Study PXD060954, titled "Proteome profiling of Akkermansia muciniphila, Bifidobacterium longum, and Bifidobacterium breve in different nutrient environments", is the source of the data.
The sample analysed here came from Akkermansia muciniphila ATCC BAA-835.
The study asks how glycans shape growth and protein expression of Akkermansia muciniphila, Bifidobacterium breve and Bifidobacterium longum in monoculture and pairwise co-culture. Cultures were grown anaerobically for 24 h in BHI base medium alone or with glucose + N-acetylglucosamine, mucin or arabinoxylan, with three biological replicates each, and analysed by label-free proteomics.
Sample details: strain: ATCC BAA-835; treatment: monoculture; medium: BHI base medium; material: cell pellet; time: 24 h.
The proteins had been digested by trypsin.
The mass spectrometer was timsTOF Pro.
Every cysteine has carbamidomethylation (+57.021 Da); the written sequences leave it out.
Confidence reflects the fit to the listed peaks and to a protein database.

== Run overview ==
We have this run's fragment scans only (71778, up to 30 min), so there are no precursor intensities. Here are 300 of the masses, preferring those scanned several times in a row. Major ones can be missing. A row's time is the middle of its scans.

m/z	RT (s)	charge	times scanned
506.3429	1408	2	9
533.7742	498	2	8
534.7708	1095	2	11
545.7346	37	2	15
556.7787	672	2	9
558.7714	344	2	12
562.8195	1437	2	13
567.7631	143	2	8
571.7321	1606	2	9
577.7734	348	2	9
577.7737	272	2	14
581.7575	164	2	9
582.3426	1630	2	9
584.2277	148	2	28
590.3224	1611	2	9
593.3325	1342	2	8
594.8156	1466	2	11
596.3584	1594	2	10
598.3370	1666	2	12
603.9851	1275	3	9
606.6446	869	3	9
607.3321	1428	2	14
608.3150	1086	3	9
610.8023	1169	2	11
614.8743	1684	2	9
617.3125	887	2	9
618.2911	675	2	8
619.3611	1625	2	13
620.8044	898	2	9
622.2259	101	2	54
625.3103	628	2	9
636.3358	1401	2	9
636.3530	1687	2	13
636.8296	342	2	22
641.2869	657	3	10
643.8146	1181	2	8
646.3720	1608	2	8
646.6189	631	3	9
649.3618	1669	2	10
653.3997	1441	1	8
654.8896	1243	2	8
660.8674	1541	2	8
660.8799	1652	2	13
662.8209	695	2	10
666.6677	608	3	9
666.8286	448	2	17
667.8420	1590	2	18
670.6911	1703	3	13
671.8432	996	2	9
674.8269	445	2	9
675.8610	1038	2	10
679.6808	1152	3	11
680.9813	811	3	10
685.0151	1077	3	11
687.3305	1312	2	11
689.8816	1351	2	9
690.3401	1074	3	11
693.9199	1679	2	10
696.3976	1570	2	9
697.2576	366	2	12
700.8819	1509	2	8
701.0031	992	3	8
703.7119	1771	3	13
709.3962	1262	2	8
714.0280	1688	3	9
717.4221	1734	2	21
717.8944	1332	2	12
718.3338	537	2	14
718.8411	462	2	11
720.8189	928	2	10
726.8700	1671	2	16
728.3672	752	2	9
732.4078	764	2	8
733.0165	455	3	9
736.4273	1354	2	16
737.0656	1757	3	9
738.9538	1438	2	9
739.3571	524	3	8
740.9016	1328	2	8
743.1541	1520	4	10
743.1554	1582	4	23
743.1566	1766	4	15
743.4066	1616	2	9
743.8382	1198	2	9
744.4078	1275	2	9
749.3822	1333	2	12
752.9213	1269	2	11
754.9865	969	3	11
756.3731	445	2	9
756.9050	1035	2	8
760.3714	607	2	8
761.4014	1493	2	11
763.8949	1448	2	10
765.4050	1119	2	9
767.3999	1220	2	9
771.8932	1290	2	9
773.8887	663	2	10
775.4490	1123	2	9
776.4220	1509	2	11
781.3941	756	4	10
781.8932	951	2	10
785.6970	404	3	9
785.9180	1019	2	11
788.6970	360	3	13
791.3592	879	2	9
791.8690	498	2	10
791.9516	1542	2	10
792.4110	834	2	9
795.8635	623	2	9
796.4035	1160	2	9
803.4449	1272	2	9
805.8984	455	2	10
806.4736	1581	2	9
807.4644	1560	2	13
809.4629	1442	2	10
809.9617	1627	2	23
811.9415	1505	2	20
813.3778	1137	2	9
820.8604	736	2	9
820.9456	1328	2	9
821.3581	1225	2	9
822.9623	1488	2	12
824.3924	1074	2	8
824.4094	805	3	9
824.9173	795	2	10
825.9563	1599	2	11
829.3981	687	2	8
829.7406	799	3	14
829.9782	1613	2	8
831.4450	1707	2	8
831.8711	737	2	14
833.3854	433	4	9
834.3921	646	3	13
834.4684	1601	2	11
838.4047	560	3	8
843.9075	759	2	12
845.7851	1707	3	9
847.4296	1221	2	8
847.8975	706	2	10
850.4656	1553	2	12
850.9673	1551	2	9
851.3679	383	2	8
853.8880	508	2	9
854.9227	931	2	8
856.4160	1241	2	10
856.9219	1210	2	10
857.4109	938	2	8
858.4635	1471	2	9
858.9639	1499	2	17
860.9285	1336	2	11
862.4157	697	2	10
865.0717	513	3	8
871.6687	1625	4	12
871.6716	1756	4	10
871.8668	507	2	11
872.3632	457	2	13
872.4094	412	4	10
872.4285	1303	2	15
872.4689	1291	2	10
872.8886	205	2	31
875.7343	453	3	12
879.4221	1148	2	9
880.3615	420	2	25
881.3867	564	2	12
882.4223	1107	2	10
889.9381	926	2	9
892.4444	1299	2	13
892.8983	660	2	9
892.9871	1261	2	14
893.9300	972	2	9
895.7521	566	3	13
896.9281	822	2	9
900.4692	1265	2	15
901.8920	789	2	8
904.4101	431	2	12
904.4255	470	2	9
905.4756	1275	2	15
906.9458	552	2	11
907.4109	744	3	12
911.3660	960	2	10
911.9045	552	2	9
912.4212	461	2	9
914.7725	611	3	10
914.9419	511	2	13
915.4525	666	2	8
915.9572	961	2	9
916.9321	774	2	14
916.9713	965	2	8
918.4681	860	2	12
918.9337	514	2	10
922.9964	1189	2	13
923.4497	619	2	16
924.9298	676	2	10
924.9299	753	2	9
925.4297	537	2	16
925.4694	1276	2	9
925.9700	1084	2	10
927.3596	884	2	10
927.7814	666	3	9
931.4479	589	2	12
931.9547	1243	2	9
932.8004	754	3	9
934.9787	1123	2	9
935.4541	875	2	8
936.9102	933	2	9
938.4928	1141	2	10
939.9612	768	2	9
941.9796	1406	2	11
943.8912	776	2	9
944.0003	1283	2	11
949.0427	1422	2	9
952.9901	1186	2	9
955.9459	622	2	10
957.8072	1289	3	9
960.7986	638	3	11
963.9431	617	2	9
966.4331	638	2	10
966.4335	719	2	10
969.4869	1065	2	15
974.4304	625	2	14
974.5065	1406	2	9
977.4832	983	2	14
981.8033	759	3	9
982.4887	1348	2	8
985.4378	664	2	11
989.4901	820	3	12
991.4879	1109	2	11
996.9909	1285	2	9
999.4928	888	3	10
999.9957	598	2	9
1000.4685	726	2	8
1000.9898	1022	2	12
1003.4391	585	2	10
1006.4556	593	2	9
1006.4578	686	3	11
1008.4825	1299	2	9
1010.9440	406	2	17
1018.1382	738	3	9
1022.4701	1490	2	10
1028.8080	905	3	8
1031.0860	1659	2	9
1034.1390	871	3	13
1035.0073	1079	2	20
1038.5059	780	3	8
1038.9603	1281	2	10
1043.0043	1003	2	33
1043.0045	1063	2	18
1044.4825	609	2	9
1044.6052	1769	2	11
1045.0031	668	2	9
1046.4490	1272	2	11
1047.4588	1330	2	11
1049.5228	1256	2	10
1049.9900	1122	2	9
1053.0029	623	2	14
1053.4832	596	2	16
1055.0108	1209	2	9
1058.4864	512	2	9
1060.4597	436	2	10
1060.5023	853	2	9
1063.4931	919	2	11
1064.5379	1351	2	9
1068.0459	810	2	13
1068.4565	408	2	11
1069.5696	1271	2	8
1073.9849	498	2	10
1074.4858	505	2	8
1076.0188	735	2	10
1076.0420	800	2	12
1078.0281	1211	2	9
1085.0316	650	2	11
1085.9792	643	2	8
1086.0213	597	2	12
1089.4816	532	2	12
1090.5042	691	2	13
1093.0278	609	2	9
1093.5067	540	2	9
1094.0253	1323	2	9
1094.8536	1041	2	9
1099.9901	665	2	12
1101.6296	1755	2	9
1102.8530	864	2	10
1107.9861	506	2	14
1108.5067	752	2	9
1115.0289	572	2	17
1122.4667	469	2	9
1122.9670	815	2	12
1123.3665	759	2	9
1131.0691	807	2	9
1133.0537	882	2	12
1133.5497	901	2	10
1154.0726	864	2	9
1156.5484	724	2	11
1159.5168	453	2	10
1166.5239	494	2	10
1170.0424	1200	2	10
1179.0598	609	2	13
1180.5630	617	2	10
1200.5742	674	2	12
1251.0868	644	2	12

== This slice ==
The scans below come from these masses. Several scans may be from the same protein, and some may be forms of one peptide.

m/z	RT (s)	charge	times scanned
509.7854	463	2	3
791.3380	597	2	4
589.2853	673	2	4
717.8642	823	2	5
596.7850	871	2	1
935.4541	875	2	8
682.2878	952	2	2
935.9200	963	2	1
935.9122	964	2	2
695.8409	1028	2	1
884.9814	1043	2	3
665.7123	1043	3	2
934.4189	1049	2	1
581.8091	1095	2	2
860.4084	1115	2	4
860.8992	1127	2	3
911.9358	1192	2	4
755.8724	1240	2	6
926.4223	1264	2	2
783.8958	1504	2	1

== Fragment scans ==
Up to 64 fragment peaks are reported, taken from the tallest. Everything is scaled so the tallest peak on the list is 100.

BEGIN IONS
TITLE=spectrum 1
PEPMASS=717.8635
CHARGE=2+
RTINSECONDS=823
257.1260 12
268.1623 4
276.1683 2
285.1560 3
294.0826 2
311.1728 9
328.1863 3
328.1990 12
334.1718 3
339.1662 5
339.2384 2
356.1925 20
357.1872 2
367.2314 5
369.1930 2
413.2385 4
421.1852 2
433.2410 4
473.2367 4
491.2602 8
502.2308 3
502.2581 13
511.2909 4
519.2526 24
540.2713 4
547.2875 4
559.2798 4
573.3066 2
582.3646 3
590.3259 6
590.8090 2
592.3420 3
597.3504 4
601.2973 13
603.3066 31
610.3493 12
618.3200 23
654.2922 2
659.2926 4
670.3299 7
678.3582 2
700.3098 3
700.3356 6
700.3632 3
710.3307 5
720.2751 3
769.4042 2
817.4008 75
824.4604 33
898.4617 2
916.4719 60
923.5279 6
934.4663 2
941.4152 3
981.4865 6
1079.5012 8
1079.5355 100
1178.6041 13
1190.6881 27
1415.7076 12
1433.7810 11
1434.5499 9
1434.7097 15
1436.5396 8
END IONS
Interpretation: ANAVYVVDTPETR 0.98
Marked peaks:
y2 +TR: 276.1683
y4 +PE: 502.2581
y5 +T: 603.3066
y7 +VD: 817.4008
y8 +V: 916.4719
y9 +Y: 1079.5355
y9(2+): 540.2713
y10 +V: 1178.6041
b3 +ANA: 257.1260
b4 +V: 356.1925
b5 +Y: 519.2526
b6 +V: 618.3200
y6-H2O: 700.3356
y8-H2O: 898.4617
b4-NH3: 339.1662
b5-NH3: 502.2308
b6-NH3: 601.2973
b7-NH3: 700.3632
a4: 328.1990
a5: 491.2602
a6: 590.3259
internal NAV: 285.1560
internal AVYV: 433.2410

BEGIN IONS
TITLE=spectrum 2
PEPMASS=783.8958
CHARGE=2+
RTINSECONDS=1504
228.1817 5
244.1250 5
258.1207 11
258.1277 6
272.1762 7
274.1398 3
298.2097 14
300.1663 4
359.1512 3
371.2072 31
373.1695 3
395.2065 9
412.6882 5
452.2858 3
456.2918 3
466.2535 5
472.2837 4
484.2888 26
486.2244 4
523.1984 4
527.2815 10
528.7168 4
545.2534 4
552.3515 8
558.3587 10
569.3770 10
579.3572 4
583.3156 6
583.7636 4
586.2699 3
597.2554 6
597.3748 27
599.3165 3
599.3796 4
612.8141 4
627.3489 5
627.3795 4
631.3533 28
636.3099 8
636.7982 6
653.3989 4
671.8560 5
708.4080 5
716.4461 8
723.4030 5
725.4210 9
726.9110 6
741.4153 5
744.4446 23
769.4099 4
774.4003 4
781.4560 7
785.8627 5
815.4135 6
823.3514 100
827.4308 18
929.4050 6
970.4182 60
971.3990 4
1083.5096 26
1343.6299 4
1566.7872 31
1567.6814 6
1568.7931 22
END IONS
Interpretation: ILAWLFPESN[+0.9840]GYR 0.95
Marked peaks:
y3 +GYR: 395.2065
y5 +SN[+0.9840]: 597.2554
y7 +PE: 823.3514
y8 +F: 970.4182
y9 +L: 1083.5096
b3 +ILA: 298.2097
b4 +W: 484.2888
b5 +L: 597.3748
b6 +F: 744.4446
b5-H2O: 579.3572
a4: 456.2918
a5: 569.3770
a6: 716.4461
p: 1566.7872
internal AW: 258.1207
internal WL-CO: 272.1762
internal WL: 300.1663
internal LAW: 371.2072

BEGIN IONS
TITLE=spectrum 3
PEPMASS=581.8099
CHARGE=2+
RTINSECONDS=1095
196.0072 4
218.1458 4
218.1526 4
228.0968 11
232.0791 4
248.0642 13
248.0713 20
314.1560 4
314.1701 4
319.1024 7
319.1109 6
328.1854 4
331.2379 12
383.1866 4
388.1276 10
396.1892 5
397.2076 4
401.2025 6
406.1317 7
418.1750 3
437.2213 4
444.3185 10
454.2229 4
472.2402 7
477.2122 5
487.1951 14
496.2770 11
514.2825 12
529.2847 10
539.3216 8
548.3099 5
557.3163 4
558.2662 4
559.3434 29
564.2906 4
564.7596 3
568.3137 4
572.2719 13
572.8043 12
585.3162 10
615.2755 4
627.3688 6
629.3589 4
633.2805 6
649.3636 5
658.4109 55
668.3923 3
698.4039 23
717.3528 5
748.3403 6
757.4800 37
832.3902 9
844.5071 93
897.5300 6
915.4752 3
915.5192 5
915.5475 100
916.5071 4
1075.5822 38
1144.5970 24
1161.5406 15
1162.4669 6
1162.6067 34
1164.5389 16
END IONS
Interpretation: SCASVVDLIAK 0.99
Marked peaks:
y2 +AK: 218.1526
y3 +I: 331.2379
y4 +L: 444.3185
y5 +D: 559.3434
y6 +V: 658.4109
y7 +V: 757.4800
y8 +S: 844.5071
y9 +A: 915.5475
y10 +C: 1075.5822
b2 +SC: 248.0713
b3 +A: 319.1109
b4 +S: 406.1317
b8: 832.3902
y9-H2O: 897.5300
y10-H2O(2+): 529.2847
b4-H2O: 388.1276
b5-H2O: 487.1951
p-H2O(2+): 572.8043
p: 1162.6067
internal VVD: 314.1701
internal VDL: 328.1854
internal SVVD: 401.2025
internal CASV: 418.1750

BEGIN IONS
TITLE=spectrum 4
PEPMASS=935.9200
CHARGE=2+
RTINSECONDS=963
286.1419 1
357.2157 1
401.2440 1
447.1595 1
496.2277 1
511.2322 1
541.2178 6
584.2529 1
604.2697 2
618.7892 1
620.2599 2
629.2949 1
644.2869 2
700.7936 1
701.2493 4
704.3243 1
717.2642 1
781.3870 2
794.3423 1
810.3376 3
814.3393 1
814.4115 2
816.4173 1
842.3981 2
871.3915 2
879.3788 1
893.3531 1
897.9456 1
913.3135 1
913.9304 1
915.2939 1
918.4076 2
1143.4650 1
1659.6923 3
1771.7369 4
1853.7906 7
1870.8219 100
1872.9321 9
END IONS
Interpretation: VPEGTMLNGASLCPQCH 0.85
Marked peaks:
y4: 541.2178
y5 +C: 701.2493
y6 +L: 814.3393
y10: 1143.4650
y16: 1771.7369
b8: 842.3981
y11-NH3(2+): 620.2599
a8: 814.4115
p: 1870.8219

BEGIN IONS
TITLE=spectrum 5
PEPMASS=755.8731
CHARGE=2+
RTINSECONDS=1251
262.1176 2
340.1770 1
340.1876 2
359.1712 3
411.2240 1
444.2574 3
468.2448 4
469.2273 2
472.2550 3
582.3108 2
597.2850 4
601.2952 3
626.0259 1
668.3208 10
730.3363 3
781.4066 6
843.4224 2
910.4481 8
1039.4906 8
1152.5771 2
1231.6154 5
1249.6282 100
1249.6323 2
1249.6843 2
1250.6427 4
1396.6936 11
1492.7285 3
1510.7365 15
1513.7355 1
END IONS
Interpretation: GGFPIEEIAEGTYK 0.99
Marked peaks:
y3 +TYK: 411.2240
y4 +G: 468.2448
y5 +E: 597.2850
y6 +A: 668.3208
y7 +I: 781.4066
y8 +E: 910.4481
y9 +E: 1039.4906
y10 +I: 1152.5771
y11 +P: 1249.6323
y12 +F: 1396.6936
b3 +GGF: 262.1176
b4 +P: 359.1712
b5 +I: 472.2550
b6 +E: 601.2952
b7 +E: 730.3363
b8 +I: 843.4224
y11-H2O: 1231.6154
a5: 444.2574
p: 1510.7365
internal PIE: 340.1876
internal PIEE: 469.2273
internal PIEEI: 582.3108

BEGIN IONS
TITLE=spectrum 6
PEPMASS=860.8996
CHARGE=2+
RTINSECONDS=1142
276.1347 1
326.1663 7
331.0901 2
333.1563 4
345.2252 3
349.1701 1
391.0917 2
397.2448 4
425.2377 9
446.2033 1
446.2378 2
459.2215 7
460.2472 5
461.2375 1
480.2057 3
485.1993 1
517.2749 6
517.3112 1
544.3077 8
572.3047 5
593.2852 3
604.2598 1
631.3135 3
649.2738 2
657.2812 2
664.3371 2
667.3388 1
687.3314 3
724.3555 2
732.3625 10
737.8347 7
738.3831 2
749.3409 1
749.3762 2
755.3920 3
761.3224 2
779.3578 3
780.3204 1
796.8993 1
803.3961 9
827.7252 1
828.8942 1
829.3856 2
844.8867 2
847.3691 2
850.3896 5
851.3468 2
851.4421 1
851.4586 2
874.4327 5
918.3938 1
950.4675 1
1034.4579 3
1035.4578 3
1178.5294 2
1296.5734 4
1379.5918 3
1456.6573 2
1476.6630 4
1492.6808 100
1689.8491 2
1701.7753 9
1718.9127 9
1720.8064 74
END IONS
Interpretation: DLPVFDCAATNGN[+0.9840]GIR 0.98
Marked peaks:
y3 +GIR: 345.2252
y4 +N[+0.9840]: 460.2472
y5 +G: 517.2749
y6 +N: 631.3135
y7 +T: 732.3625
y8 +A: 803.3961
y9 +A: 874.4327
y10 +C: 1034.4579
y12 +FD: 1296.5734
y14 +PV: 1492.6808
b3 +DLP: 326.1663
b4 +V: 425.2377
b5 +F: 572.3047
b6 +D: 687.3314
b7 +C: 847.3691
b8 +A: 918.3938
y14-H2O(2+): 737.8347
a4: 397.2448
a5: 544.3077
internal PVFD: 459.2215
y10 iso1: 1035.4578

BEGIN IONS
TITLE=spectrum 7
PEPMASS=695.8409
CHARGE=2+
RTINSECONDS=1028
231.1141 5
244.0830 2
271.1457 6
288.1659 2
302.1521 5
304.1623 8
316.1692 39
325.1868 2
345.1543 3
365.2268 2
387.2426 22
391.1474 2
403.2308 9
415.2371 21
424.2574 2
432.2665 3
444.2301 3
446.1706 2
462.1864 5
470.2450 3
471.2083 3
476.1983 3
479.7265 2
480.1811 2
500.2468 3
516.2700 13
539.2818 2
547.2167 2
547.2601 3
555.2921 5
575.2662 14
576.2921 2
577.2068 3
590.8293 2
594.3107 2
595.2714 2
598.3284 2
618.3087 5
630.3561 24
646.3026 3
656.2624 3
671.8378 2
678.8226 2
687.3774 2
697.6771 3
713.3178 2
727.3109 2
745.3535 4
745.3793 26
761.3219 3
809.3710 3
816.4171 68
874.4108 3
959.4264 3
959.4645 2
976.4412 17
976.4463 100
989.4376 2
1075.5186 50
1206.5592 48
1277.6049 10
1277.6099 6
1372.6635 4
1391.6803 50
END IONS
Interpretation: LAMVCADLNVER 0.99
Marked peaks:
y2 +ER: 304.1623
y3 +V: 403.2308
y5 +LN: 630.3561
y6 +D: 745.3793
y7 +A: 816.4171
y8 +C: 976.4463
y9 +V: 1075.5186
y10 +M: 1206.5592
y11 +A: 1277.6049
b3 +LAM: 316.1692
b4 +V: 415.2371
b5 +C: 575.2662
b6 +A: 646.3026
b7 +D: 761.3219
b8 +L: 874.4108
y4-NH3: 500.2468
y8-NH3: 959.4264
y8-H2O(2+): 479.7265
y10-NH3(2+): 595.2714
a4: 387.2426
a6: 618.3087
internal MV: 231.1141
internal AMV: 302.1521
internal MVC: 391.1474
internal VCAD: 446.1706
internal AMVC: 462.1864

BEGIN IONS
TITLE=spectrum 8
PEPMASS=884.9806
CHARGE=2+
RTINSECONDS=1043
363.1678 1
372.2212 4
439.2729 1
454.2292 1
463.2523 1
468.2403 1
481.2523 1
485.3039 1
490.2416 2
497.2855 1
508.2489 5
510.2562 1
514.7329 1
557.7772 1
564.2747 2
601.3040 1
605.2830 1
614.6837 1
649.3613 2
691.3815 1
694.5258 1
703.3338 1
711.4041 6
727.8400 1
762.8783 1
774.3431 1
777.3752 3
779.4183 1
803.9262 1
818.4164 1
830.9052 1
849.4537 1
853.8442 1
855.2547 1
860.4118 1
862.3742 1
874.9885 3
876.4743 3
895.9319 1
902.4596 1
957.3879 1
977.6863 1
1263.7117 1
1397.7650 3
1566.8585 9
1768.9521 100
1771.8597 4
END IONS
Interpretation: TTPAHPATPALPEIPAGK 0.75
Marked peaks:
y4: 372.2212
y5 +I: 485.3039
y7 +PE: 711.4041
y16: 1566.8585
b5: 508.2489
b8 +PAT: 777.3752
b14: 1397.7650
y14-NH3(2+): 691.3815
b5-H2O: 490.2416
p-NH3(2+): 876.4743
p: 1768.9521

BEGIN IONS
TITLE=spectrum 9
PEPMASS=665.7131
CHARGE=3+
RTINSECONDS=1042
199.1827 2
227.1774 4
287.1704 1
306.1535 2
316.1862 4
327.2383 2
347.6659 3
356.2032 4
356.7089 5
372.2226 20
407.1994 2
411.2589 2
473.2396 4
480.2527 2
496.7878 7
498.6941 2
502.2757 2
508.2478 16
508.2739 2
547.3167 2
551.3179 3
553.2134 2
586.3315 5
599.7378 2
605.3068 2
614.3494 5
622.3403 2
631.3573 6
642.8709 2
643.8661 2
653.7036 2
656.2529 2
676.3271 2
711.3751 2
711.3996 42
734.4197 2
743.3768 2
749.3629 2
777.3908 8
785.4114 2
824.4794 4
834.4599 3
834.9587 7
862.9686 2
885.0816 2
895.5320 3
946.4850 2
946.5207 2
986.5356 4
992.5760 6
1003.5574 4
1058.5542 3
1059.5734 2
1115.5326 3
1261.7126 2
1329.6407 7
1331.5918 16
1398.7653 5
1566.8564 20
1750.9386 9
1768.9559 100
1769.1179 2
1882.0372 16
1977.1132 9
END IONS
Interpretation: IITTPAHPATPALPEIPAGK 0.99
Marked peaks:
y4: 372.2226
y6 +EI: 614.3494
y7 +P: 711.3996
y7(2+): 356.2032
y8 +L: 824.4794
y9 +A: 895.5320
y10 +P: 992.5760
y10(2+): 496.7878
y11(2+) +T: 547.3167
y13 +PA: 1261.7126
y13(2+): 631.3573
y14 +H: 1398.7653
y16 +PA: 1566.8564
y17(2+) +T: 834.4599
y18 +T: 1768.9559
y19 +I: 1882.0372
b2 +II: 227.1774
b7: 734.4197
b10 +PAT: 1003.5574
b10(2+): 502.2757
b12(2+) +PA: 586.3315
b13(2+) +L: 642.8709
y18-H2O: 1750.9386
b4-H2O: 411.2589
a2: 199.1827
internal PAH: 306.1535
internal ITT: 316.1862
internal PALPE: 508.2739
internal PATPAL: 551.3179

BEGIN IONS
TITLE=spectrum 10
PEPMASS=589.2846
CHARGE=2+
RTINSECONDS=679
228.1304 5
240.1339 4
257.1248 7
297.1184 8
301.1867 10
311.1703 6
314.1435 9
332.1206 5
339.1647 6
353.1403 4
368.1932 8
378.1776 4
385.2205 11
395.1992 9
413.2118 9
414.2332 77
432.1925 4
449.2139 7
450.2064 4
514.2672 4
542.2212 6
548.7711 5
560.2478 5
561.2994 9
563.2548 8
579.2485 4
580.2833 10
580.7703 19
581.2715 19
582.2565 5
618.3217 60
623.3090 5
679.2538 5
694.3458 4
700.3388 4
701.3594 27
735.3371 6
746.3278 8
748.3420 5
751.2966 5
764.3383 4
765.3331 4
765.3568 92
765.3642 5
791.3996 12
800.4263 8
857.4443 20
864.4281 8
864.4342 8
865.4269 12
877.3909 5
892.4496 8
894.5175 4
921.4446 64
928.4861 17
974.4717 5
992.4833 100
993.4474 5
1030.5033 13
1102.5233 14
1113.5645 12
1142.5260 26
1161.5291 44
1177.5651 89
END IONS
Interpretation: none found

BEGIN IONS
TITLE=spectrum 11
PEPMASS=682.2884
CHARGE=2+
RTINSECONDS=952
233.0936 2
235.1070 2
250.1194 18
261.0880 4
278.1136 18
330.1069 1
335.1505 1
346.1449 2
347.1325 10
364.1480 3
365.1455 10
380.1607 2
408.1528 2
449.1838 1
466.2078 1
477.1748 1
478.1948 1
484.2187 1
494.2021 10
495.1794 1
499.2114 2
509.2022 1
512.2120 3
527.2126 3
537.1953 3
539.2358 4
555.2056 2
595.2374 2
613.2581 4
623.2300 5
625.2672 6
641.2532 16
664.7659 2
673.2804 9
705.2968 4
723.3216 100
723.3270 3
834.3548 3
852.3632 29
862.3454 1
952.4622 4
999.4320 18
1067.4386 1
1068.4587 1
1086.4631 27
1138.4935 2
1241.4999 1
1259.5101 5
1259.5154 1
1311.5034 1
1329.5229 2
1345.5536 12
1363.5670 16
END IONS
Interpretation: NYSFEPSGFCR 0.99
Marked peaks:
y2 +CR: 335.1505
y4 +GF: 539.2358
y6 +PS: 723.3216
y7 +E: 852.3632
y8 +F: 999.4320
y9 +S: 1086.4631
y10(2+) +Y: 625.2672
b2 +NY: 278.1136
b3 +S: 365.1455
b4 +F: 512.2120
b5 +E: 641.2532
y7-H2O: 834.3548
y9-H2O: 1068.4587
b2-NH3: 261.0880
b3-H2O: 347.1325
b4-H2O: 494.2021
a2: 250.1194
a4: 484.2187
a5: 613.2581
p-H2O(2+): 673.2804
p: 1363.5670
internal SF: 235.1070
internal SFE: 364.1480
internal YSFE: 527.2126

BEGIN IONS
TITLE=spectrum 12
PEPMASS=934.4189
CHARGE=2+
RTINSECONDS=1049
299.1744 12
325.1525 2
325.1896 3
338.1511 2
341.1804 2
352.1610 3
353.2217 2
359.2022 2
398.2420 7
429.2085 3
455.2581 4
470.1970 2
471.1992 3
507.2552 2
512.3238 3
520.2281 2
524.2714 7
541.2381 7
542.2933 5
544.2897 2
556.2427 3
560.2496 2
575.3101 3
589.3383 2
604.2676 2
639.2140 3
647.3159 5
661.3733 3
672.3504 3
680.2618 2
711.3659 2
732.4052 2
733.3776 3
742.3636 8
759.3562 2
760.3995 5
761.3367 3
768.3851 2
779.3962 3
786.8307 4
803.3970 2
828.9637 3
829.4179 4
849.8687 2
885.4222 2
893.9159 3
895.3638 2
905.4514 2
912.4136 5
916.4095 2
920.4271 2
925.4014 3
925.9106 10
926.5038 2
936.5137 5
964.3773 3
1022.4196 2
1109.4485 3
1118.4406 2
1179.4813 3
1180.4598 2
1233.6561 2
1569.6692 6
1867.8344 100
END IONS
Interpretation: LGQVGSFASGM[+15.9949]FEAYCK 0.99
Marked peaks:
y4: 541.2381
y7 +M[+15.9949]FE: 964.3773
y10 +ASG: 1179.4813
y14: 1569.6692
b3 +LGQ: 299.1744
b4 +V: 398.2420
b5 +G: 455.2581
b6 +S: 542.2933
b8 +FA: 760.3995
b9-H2O: 829.4179
a8: 732.4052
p-H2O(2+): 925.4014
p-NH3(2+): 925.9106
p: 1867.8344

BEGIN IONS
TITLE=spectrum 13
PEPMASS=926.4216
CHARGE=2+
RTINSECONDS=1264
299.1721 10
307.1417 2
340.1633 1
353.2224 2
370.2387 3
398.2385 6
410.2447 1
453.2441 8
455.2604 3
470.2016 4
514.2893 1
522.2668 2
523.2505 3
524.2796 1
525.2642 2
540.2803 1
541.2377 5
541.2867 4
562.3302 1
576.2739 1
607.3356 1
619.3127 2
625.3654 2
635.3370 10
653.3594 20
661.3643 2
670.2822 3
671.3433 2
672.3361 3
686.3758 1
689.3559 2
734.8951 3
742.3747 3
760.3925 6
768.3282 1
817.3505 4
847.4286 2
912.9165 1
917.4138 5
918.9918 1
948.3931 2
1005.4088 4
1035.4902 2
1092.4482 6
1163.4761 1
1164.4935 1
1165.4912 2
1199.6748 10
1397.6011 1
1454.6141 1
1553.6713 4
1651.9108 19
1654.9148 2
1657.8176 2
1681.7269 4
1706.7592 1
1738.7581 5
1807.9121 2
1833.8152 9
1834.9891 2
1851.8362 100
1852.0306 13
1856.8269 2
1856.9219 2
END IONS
Against scan 12, this peptide measures about 15.99 Da lighter. Shared peaks include scan 12's b3, b4, b5, b8 and y4. Shifted by that mass: scan 12's y7 to 948.3931, y10 to 1163.4761, y14 to 1553.6713.
Interpretation: LGQVGSFASGMFEAYCK 0.99
Marked peaks:
y2 +CK: 307.1417
y3 +Y: 470.2016
y4 +A: 541.2377
y5 +E: 670.2822
y6 +F: 817.3505
y7 +M: 948.3931
y8 +G: 1005.4088
y9 +S: 1092.4482
y10 +A: 1163.4761
y12 +SF: 1397.6011
y13 +G: 1454.6141
y14 +V: 1553.6713
y15 +Q: 1681.7269
y16 +G: 1738.7581
b3 +LGQ: 299.1721
b4 +V: 398.2385
b5 +G: 455.2604
b7 +SF: 689.3559
b8 +A: 760.3925
b9 +S: 847.4286
b11 +GM: 1035.4902
y14-H2O(2+): 768.3282
b6-H2O: 524.2796
b6-NH3: 525.2642
b7-H2O: 671.3433
b7-NH3: 672.3361
b8-H2O: 742.3747
a7: 661.3643
p-H2O(2+): 917.4138
p: 1851.8362

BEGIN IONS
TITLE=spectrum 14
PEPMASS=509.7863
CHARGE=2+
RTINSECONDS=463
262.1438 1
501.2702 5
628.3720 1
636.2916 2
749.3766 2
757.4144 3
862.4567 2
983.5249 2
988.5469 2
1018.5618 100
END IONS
Interpretation: RLLSGTESR 0.90
Marked peaks:
y6: 636.2916
y7 +L: 749.3766
y8 +L: 862.4567
b6: 628.3720
b7 +E: 757.4144
p-NH3(2+): 501.2702
p: 1018.5618

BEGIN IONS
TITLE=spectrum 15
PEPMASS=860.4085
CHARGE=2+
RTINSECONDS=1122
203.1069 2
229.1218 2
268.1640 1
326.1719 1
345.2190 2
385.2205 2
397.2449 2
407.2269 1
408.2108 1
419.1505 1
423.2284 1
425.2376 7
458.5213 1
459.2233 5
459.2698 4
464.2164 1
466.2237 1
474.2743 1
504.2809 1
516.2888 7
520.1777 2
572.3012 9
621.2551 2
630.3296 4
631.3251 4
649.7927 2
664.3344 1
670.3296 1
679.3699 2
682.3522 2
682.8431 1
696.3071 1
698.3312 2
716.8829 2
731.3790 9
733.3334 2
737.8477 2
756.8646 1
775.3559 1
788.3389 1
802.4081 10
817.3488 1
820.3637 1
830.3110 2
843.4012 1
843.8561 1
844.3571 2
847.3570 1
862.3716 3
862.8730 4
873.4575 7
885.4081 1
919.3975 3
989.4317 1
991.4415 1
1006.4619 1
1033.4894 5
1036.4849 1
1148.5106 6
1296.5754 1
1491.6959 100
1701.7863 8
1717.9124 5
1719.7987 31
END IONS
Against scan 6, this peptide measures about 0.98 Da lighter. The peaks in common include that scan's b3, b4, b5, b7 and y3. Shifted by that mass: scan 6's y4 to 459.2698, y5 to 516.2888, y6 to 630.3296, y7 to 731.3790, y8 to 802.4081.
Interpretation: DLPVFDCAATNGNGIR 0.99
Marked peaks:
y3 +GIR: 345.2190
y4 +N: 459.2698
y5 +G: 516.2888
y6 +N: 630.3296
y7 +T: 731.3790
y8 +A: 802.4081
y9 +A: 873.4575
y10 +C: 1033.4894
y11 +D: 1148.5106
y14 +PVF: 1491.6959
b2 +DL: 229.1218
b3 +P: 326.1719
b4 +V: 425.2376
b5 +F: 572.3012
b7 +DC: 847.3570
b9 +AA: 989.4317
y14-NH3(2+): 737.8477
b4-H2O: 407.2269
a4: 397.2449
p: 1719.7987
internal PVFD: 459.2233

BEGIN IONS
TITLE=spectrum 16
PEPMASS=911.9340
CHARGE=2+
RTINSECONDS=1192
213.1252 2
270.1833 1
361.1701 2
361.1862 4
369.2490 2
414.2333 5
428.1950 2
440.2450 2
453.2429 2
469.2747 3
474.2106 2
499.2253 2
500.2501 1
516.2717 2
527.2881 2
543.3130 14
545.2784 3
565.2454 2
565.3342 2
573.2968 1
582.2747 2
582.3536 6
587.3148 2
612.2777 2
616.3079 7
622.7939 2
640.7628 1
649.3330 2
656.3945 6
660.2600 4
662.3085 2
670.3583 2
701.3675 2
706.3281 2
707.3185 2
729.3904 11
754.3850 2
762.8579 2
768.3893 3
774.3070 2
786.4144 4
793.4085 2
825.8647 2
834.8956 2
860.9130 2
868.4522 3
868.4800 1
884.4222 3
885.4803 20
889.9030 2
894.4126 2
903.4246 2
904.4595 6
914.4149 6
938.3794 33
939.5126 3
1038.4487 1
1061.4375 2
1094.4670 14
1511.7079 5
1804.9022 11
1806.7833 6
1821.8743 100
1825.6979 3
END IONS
Interpretation: VGGSLMALGVPYDSDEGR 0.90
Marked peaks:
y8: 938.3794
y10 +GV: 1094.4670
b5: 414.2333
b6 +M: 545.2784
b7 +A: 616.3079
b8 +L: 729.3904
b9 +G: 786.4144
b10 +V: 885.4803
y6-H2O: 660.2600
p-NH3(2+): 903.4246

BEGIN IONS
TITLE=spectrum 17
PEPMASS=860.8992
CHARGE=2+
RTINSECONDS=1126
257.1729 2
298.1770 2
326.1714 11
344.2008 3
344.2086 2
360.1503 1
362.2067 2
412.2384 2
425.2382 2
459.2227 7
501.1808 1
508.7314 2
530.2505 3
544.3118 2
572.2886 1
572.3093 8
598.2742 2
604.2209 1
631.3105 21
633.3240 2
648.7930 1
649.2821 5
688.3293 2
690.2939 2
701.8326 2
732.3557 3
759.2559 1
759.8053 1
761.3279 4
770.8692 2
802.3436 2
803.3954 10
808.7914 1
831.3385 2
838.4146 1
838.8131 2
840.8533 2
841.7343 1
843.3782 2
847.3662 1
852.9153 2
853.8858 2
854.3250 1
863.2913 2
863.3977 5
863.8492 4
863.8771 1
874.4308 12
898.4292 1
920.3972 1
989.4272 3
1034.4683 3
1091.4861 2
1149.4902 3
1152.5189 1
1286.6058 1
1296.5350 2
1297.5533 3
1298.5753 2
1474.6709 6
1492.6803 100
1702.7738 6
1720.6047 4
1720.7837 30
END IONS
Same precursor as scan 6 and at about the same time. Shared peaks include that scan's b5, b7, y6, y7, y8, y9, y10 and y14.
Interpretation: DLPVFDCAATNGN[+0.9840]GIR 0.50 or DLPVFDCAATN[+0.9840]GNGIR 0.45
The fragments leave the site open.
Marked peaks (first sequence):
y6: 631.3105
y7 +T: 732.3557
y8 +A: 803.3954
y9 +A: 874.4308
y10 +C: 1034.4683
y11 +D: 1149.4902
y12(2+) +F: 648.7930
y14 +PV: 1492.6803
b3 +DLP: 326.1714
b4 +V: 425.2382
b5 +F: 572.3093
b7 +DC: 847.3662
b9 +AA: 989.4272
y10-H2O(2+): 508.7314
y14-H2O: 1474.6709
a3: 298.1770
a5: 544.3118
p: 1720.7837
internal PVFD: 459.2227
internal PVFDCA: 690.2939

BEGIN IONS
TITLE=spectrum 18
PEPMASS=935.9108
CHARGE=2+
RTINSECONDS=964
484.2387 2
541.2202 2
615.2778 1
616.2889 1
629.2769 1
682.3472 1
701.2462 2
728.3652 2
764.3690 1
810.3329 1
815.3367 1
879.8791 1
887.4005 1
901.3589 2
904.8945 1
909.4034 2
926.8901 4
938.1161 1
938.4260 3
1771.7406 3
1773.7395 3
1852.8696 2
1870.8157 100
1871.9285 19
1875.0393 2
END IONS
Same precursor as scan 4 and at about the same time. Shared peaks include that scan's y4, y5 and y16.
Interpretation: VPEGTMLNGASLCPQCH 0.90
Marked peaks:
y4: 541.2202
y5 +C: 701.2462
y7 +SL: 901.3589
y16: 1771.7406
b5: 484.2387
b6 +M: 615.2778
b7 +L: 728.3652
p: 1870.8157

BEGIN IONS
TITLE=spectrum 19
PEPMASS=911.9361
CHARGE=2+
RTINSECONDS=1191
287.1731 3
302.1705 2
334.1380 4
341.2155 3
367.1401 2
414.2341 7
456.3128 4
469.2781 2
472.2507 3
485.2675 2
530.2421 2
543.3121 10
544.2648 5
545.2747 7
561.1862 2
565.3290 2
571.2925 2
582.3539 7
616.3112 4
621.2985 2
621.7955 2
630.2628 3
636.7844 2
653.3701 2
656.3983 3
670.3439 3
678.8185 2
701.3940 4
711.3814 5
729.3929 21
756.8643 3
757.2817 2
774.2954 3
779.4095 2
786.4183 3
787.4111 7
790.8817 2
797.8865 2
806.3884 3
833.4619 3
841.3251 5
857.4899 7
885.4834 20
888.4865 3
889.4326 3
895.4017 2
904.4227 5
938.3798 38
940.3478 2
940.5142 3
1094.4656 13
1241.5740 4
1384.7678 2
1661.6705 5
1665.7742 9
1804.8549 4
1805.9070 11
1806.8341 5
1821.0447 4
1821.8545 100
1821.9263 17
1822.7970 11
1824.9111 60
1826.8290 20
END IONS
The same precursor as scan 16 and at about the same time. Shared peaks include scan 16's b5, b6, b7, b8, b9, b10, y8 and y10.
Interpretation: VGGSLMALGVPYDSDEGR 0.90
Marked peaks:
y7: 841.3251
y8 +P: 938.3798
y10 +GV: 1094.4656
b5: 414.2341
b6 +M: 545.2747
b7 +A: 616.3112
b8 +L: 729.3929
b9 +G: 786.4183
b10 +V: 885.4834
b8-H2O: 711.3814
a8: 701.3940
a10: 857.4899
internal ALGV: 341.2155

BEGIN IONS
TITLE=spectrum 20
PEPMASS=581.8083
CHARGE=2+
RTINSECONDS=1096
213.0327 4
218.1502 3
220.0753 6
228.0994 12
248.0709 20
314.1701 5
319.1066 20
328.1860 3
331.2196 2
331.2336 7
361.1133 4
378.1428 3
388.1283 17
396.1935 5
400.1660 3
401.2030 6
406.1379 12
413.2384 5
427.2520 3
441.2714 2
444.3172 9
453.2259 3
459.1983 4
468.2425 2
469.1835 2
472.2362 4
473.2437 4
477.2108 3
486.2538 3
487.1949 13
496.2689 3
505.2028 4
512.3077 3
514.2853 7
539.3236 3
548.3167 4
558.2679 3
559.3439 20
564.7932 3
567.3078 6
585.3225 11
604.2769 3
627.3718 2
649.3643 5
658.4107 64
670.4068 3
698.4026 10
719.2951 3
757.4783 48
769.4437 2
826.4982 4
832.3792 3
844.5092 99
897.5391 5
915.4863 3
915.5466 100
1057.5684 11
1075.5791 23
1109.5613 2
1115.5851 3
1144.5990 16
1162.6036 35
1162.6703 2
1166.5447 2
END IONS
Same precursor as scan 3 and at about the same time. Shared peaks include scan 3's y3, y4, y5, y6, y7, y8, y9 and y10.
Interpretation: SCASVVDLIAK 0.99
Marked peaks:
y2 +AK: 218.1502
y3 +I: 331.2336
y4 +L: 444.3172
y5 +D: 559.3439
y6 +V: 658.4107
y7 +V: 757.4783
y8 +S: 844.5092
y9 +A: 915.5466
y10 +C: 1075.5791
b2 +SC: 248.0709
b3 +A: 319.1066
b4 +S: 406.1379
b5 +V: 505.2028
b6 +V: 604.2769
b7 +D: 719.2951
b8 +L: 832.3792
y8-H2O: 826.4982
y9-H2O: 897.5391
y10-H2O: 1057.5684
b4-H2O: 388.1283
b5-H2O: 487.1949
a2: 220.0753
a4: 378.1428
a5: 477.2108
p: 1162.6036
internal VVD: 314.1701
internal VDL: 328.1860
internal SVVD: 401.2030
internal DLIA: 413.2384
internal VVDL: 427.2520
internal VDLI: 441.2714

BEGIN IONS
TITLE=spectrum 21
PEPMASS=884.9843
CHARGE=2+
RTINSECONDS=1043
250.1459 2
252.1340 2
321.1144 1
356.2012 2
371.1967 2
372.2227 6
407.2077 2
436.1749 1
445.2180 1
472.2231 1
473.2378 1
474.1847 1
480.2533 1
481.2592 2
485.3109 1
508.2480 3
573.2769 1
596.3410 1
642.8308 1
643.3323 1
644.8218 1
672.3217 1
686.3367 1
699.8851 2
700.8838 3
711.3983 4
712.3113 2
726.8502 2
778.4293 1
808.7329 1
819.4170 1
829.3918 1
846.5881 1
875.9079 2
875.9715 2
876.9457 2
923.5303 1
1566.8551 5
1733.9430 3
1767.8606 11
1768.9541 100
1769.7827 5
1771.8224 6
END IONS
Compared with scan 9, this peptide measures about 226.16 Da lighter. The peaks in common include that scan's y4, y7 and y16. Shifted by that mass, divided by the ion's charge: that scan's b7 to 508.2480 (b5 here), b12(2+) to 473.2378 (b10(2+) here).
Interpretation: TTPAHPATPALPEIPAGK 0.65
Marked peaks:
y4: 372.2227
y5 +I: 485.3109
y7 +PE: 711.3983
y14(2+): 699.8851
y16 +PA: 1566.8551
b4: 371.1967
b5 +H: 508.2480
b10(2+): 473.2378
b13(2+) +LPE: 642.8308
y6-H2O: 596.3410
a5: 480.2533
p-H2O(2+): 875.9715
p: 1768.9541
b13(2+) iso1: 643.3323

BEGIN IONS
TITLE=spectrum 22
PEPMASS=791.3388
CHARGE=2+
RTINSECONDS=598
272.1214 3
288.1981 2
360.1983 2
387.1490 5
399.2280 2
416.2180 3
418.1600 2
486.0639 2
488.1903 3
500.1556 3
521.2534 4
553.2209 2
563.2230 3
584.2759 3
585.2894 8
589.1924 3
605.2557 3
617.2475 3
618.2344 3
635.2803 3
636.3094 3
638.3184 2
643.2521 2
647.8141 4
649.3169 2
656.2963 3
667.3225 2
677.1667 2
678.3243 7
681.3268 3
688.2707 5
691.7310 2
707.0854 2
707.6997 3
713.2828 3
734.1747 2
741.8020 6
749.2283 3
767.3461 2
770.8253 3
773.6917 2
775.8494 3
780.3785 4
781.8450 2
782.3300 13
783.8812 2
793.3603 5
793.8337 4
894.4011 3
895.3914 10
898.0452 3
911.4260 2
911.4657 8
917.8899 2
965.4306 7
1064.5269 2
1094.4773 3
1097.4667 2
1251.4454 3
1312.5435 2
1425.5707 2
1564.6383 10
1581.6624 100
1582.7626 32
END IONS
Interpretation: VGDDTEADTCTEIR 0.98
Marked peaks:
y2 +IR: 288.1981
y5 +CTE: 678.3243
y7 +DT: 894.4011
y8 +A: 965.4306
y9 +E: 1094.4773
y12 +DDT: 1425.5707
y12(2+): 713.2828
y13(2+) +G: 741.8020
b3 +VGD: 272.1214
b4 +D: 387.1490
b5 +T: 488.1903
b6 +E: 617.2475
b7 +A: 688.2707
y3-H2O: 399.2280
p-H2O(2+): 782.3300
p: 1581.6624

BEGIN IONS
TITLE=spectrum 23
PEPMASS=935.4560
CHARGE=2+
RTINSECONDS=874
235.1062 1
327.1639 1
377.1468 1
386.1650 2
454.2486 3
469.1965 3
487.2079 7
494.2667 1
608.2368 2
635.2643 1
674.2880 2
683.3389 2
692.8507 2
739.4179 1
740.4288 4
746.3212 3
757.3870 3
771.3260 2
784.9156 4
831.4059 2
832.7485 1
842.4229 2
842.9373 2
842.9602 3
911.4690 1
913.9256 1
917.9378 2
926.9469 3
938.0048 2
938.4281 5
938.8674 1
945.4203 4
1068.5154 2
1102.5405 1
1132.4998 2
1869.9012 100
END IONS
Interpretation: GEDGKPVFDADALTHAAR 0.90
Marked peaks:
y4: 454.2486
y7 +ALT: 739.4179
y15(2+): 784.9156
y16(2+) +D: 842.4229
b5: 487.2079
b7 +PV: 683.3389
b9 +FD: 945.4203
b5-H2O: 469.1965
p-NH3(2+): 926.9469
p: 1869.9012

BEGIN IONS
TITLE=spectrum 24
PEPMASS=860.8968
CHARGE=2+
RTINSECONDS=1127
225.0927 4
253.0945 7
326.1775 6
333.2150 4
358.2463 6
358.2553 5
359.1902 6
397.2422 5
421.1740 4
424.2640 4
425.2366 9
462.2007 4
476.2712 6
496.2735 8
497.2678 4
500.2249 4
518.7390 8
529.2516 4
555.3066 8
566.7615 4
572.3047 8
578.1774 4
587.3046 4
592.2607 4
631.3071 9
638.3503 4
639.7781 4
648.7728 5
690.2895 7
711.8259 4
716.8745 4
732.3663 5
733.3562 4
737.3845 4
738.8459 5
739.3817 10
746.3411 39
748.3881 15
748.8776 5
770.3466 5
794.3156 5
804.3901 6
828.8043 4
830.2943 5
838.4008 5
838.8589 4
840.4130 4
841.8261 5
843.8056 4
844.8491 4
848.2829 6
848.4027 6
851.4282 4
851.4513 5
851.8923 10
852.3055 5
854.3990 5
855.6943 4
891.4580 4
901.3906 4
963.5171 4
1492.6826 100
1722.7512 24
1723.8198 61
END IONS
Interpretation: no confident match

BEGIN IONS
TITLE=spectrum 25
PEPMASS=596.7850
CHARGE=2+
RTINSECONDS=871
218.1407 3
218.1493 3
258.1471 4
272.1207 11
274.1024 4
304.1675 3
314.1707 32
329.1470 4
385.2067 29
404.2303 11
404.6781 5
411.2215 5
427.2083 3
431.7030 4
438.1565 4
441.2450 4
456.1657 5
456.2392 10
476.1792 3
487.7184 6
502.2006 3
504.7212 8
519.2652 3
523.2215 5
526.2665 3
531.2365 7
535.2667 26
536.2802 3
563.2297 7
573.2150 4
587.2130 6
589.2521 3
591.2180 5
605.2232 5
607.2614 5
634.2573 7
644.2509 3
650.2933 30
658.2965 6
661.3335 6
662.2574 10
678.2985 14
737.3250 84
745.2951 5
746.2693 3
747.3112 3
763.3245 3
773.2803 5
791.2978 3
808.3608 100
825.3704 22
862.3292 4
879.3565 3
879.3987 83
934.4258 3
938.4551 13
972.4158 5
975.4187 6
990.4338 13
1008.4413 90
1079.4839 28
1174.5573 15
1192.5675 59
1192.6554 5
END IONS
Interpretation: LAEAASDMWAK 0.99
Marked peaks:
y2 +AK: 218.1493
y3 +W: 404.2303
y4 +M: 535.2667
y5 +D: 650.2933
y6 +S: 737.3250
y7 +A: 808.3608
y8 +A: 879.3987
y9 +E: 1008.4413
y9(2+): 504.7212
y10 +A: 1079.4839
b3 +LAE: 314.1707
b4 +A: 385.2067
b5 +A: 456.2392
b7 +SD: 658.2965
b9 +MW: 975.4187
y9-H2O: 990.4338
y10-H2O(2+): 531.2365
p: 1192.5675
internal AEA: 272.1207
internal ASD: 274.1024

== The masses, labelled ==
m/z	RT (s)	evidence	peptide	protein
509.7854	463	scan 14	RLLSGTESR	Vitamin B12-dependent ribonucleotide reductase (B2UNR7)
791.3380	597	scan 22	VGDDTEADTCTEIR	Vitamin B12-dependent ribonucleotide reductase (B2UNR7)
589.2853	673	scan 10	unknown	-
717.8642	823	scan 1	ANAVYVVDTPETR	Vitamin B12-dependent ribonucleotide reductase (B2UNR7)
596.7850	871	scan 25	LAEAASDMWAK	Vitamin B12-dependent ribonucleotide reductase (B2UNR7)
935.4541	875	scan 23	GEDGKPVFDADALTHAAR	Vitamin B12-dependent ribonucleotide reductase (B2UNR7)
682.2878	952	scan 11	NYSFEPSGFCR	Vitamin B12-dependent ribonucleotide reductase (B2UNR7)
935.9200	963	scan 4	VPEGTMLNGASLCPQCH	Vitamin B12-dependent ribonucleotide reductase (B2UNR7)
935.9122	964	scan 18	VPEGTMLNGASLCPQCH	Vitamin B12-dependent ribonucleotide reductase (B2UNR7)
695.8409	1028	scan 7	LAMVCADLNVER	Vitamin B12-dependent ribonucleotide reductase (B2UNR7)
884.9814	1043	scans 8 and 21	TTPAHPATPALPEIPAGK (uncertain)	Vitamin B12-dependent ribonucleotide reductase (B2UNR7), if the peptide is right
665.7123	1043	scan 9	IITTPAHPATPALPEIPAGK	Vitamin B12-dependent ribonucleotide reductase (B2UNR7)
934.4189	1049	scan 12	LGQVGSFASGM[+15.9949]FEAYCK	Vitamin B12-dependent ribonucleotide reductase (B2UNR7)
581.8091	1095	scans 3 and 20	SCASVVDLIAK	Vitamin B12-dependent ribonucleotide reductase (B2UNR7)
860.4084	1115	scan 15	DLPVFDCAATNGNGIR	Vitamin B12-dependent ribonucleotide reductase (B2UNR7)
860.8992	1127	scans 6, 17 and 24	DLPVFDCAATNGN[+0.9840]GIR	Vitamin B12-dependent ribonucleotide reductase (B2UNR7)
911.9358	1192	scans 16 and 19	VGGSLMALGVPYDSDEGR	Vitamin B12-dependent ribonucleotide reductase (B2UNR7)
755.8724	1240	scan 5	GGFPIEEIAEGTYK	Vitamin B12-dependent ribonucleotide reductase (B2UNR7)
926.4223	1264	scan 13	LGQVGSFASGMFEAYCK	Vitamin B12-dependent ribonucleotide reductase (B2UNR7)
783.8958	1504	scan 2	ILAWLFPESN[+0.9840]GYR	Vitamin B12-dependent ribonucleotide reductase (B2UNR7)

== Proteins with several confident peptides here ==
- Scans 1, 2, 3, 4, 5, 6, 7, 9, 11, 12, 13, 14, 15, 16, 17, 18, 19, 20, 22, 23 and 25: 15 peptides of Vitamin B12-dependent ribonucleotide reductase (Amuc_1970, B2UNR7). These scans cover residues 479-522, 533-550, 665-675, 795-803, 846-861, 922-934, 1006-1022, 1043-1091 and 1119-1155 of its 1180 residues. Scans 8 and 21 may belong here too.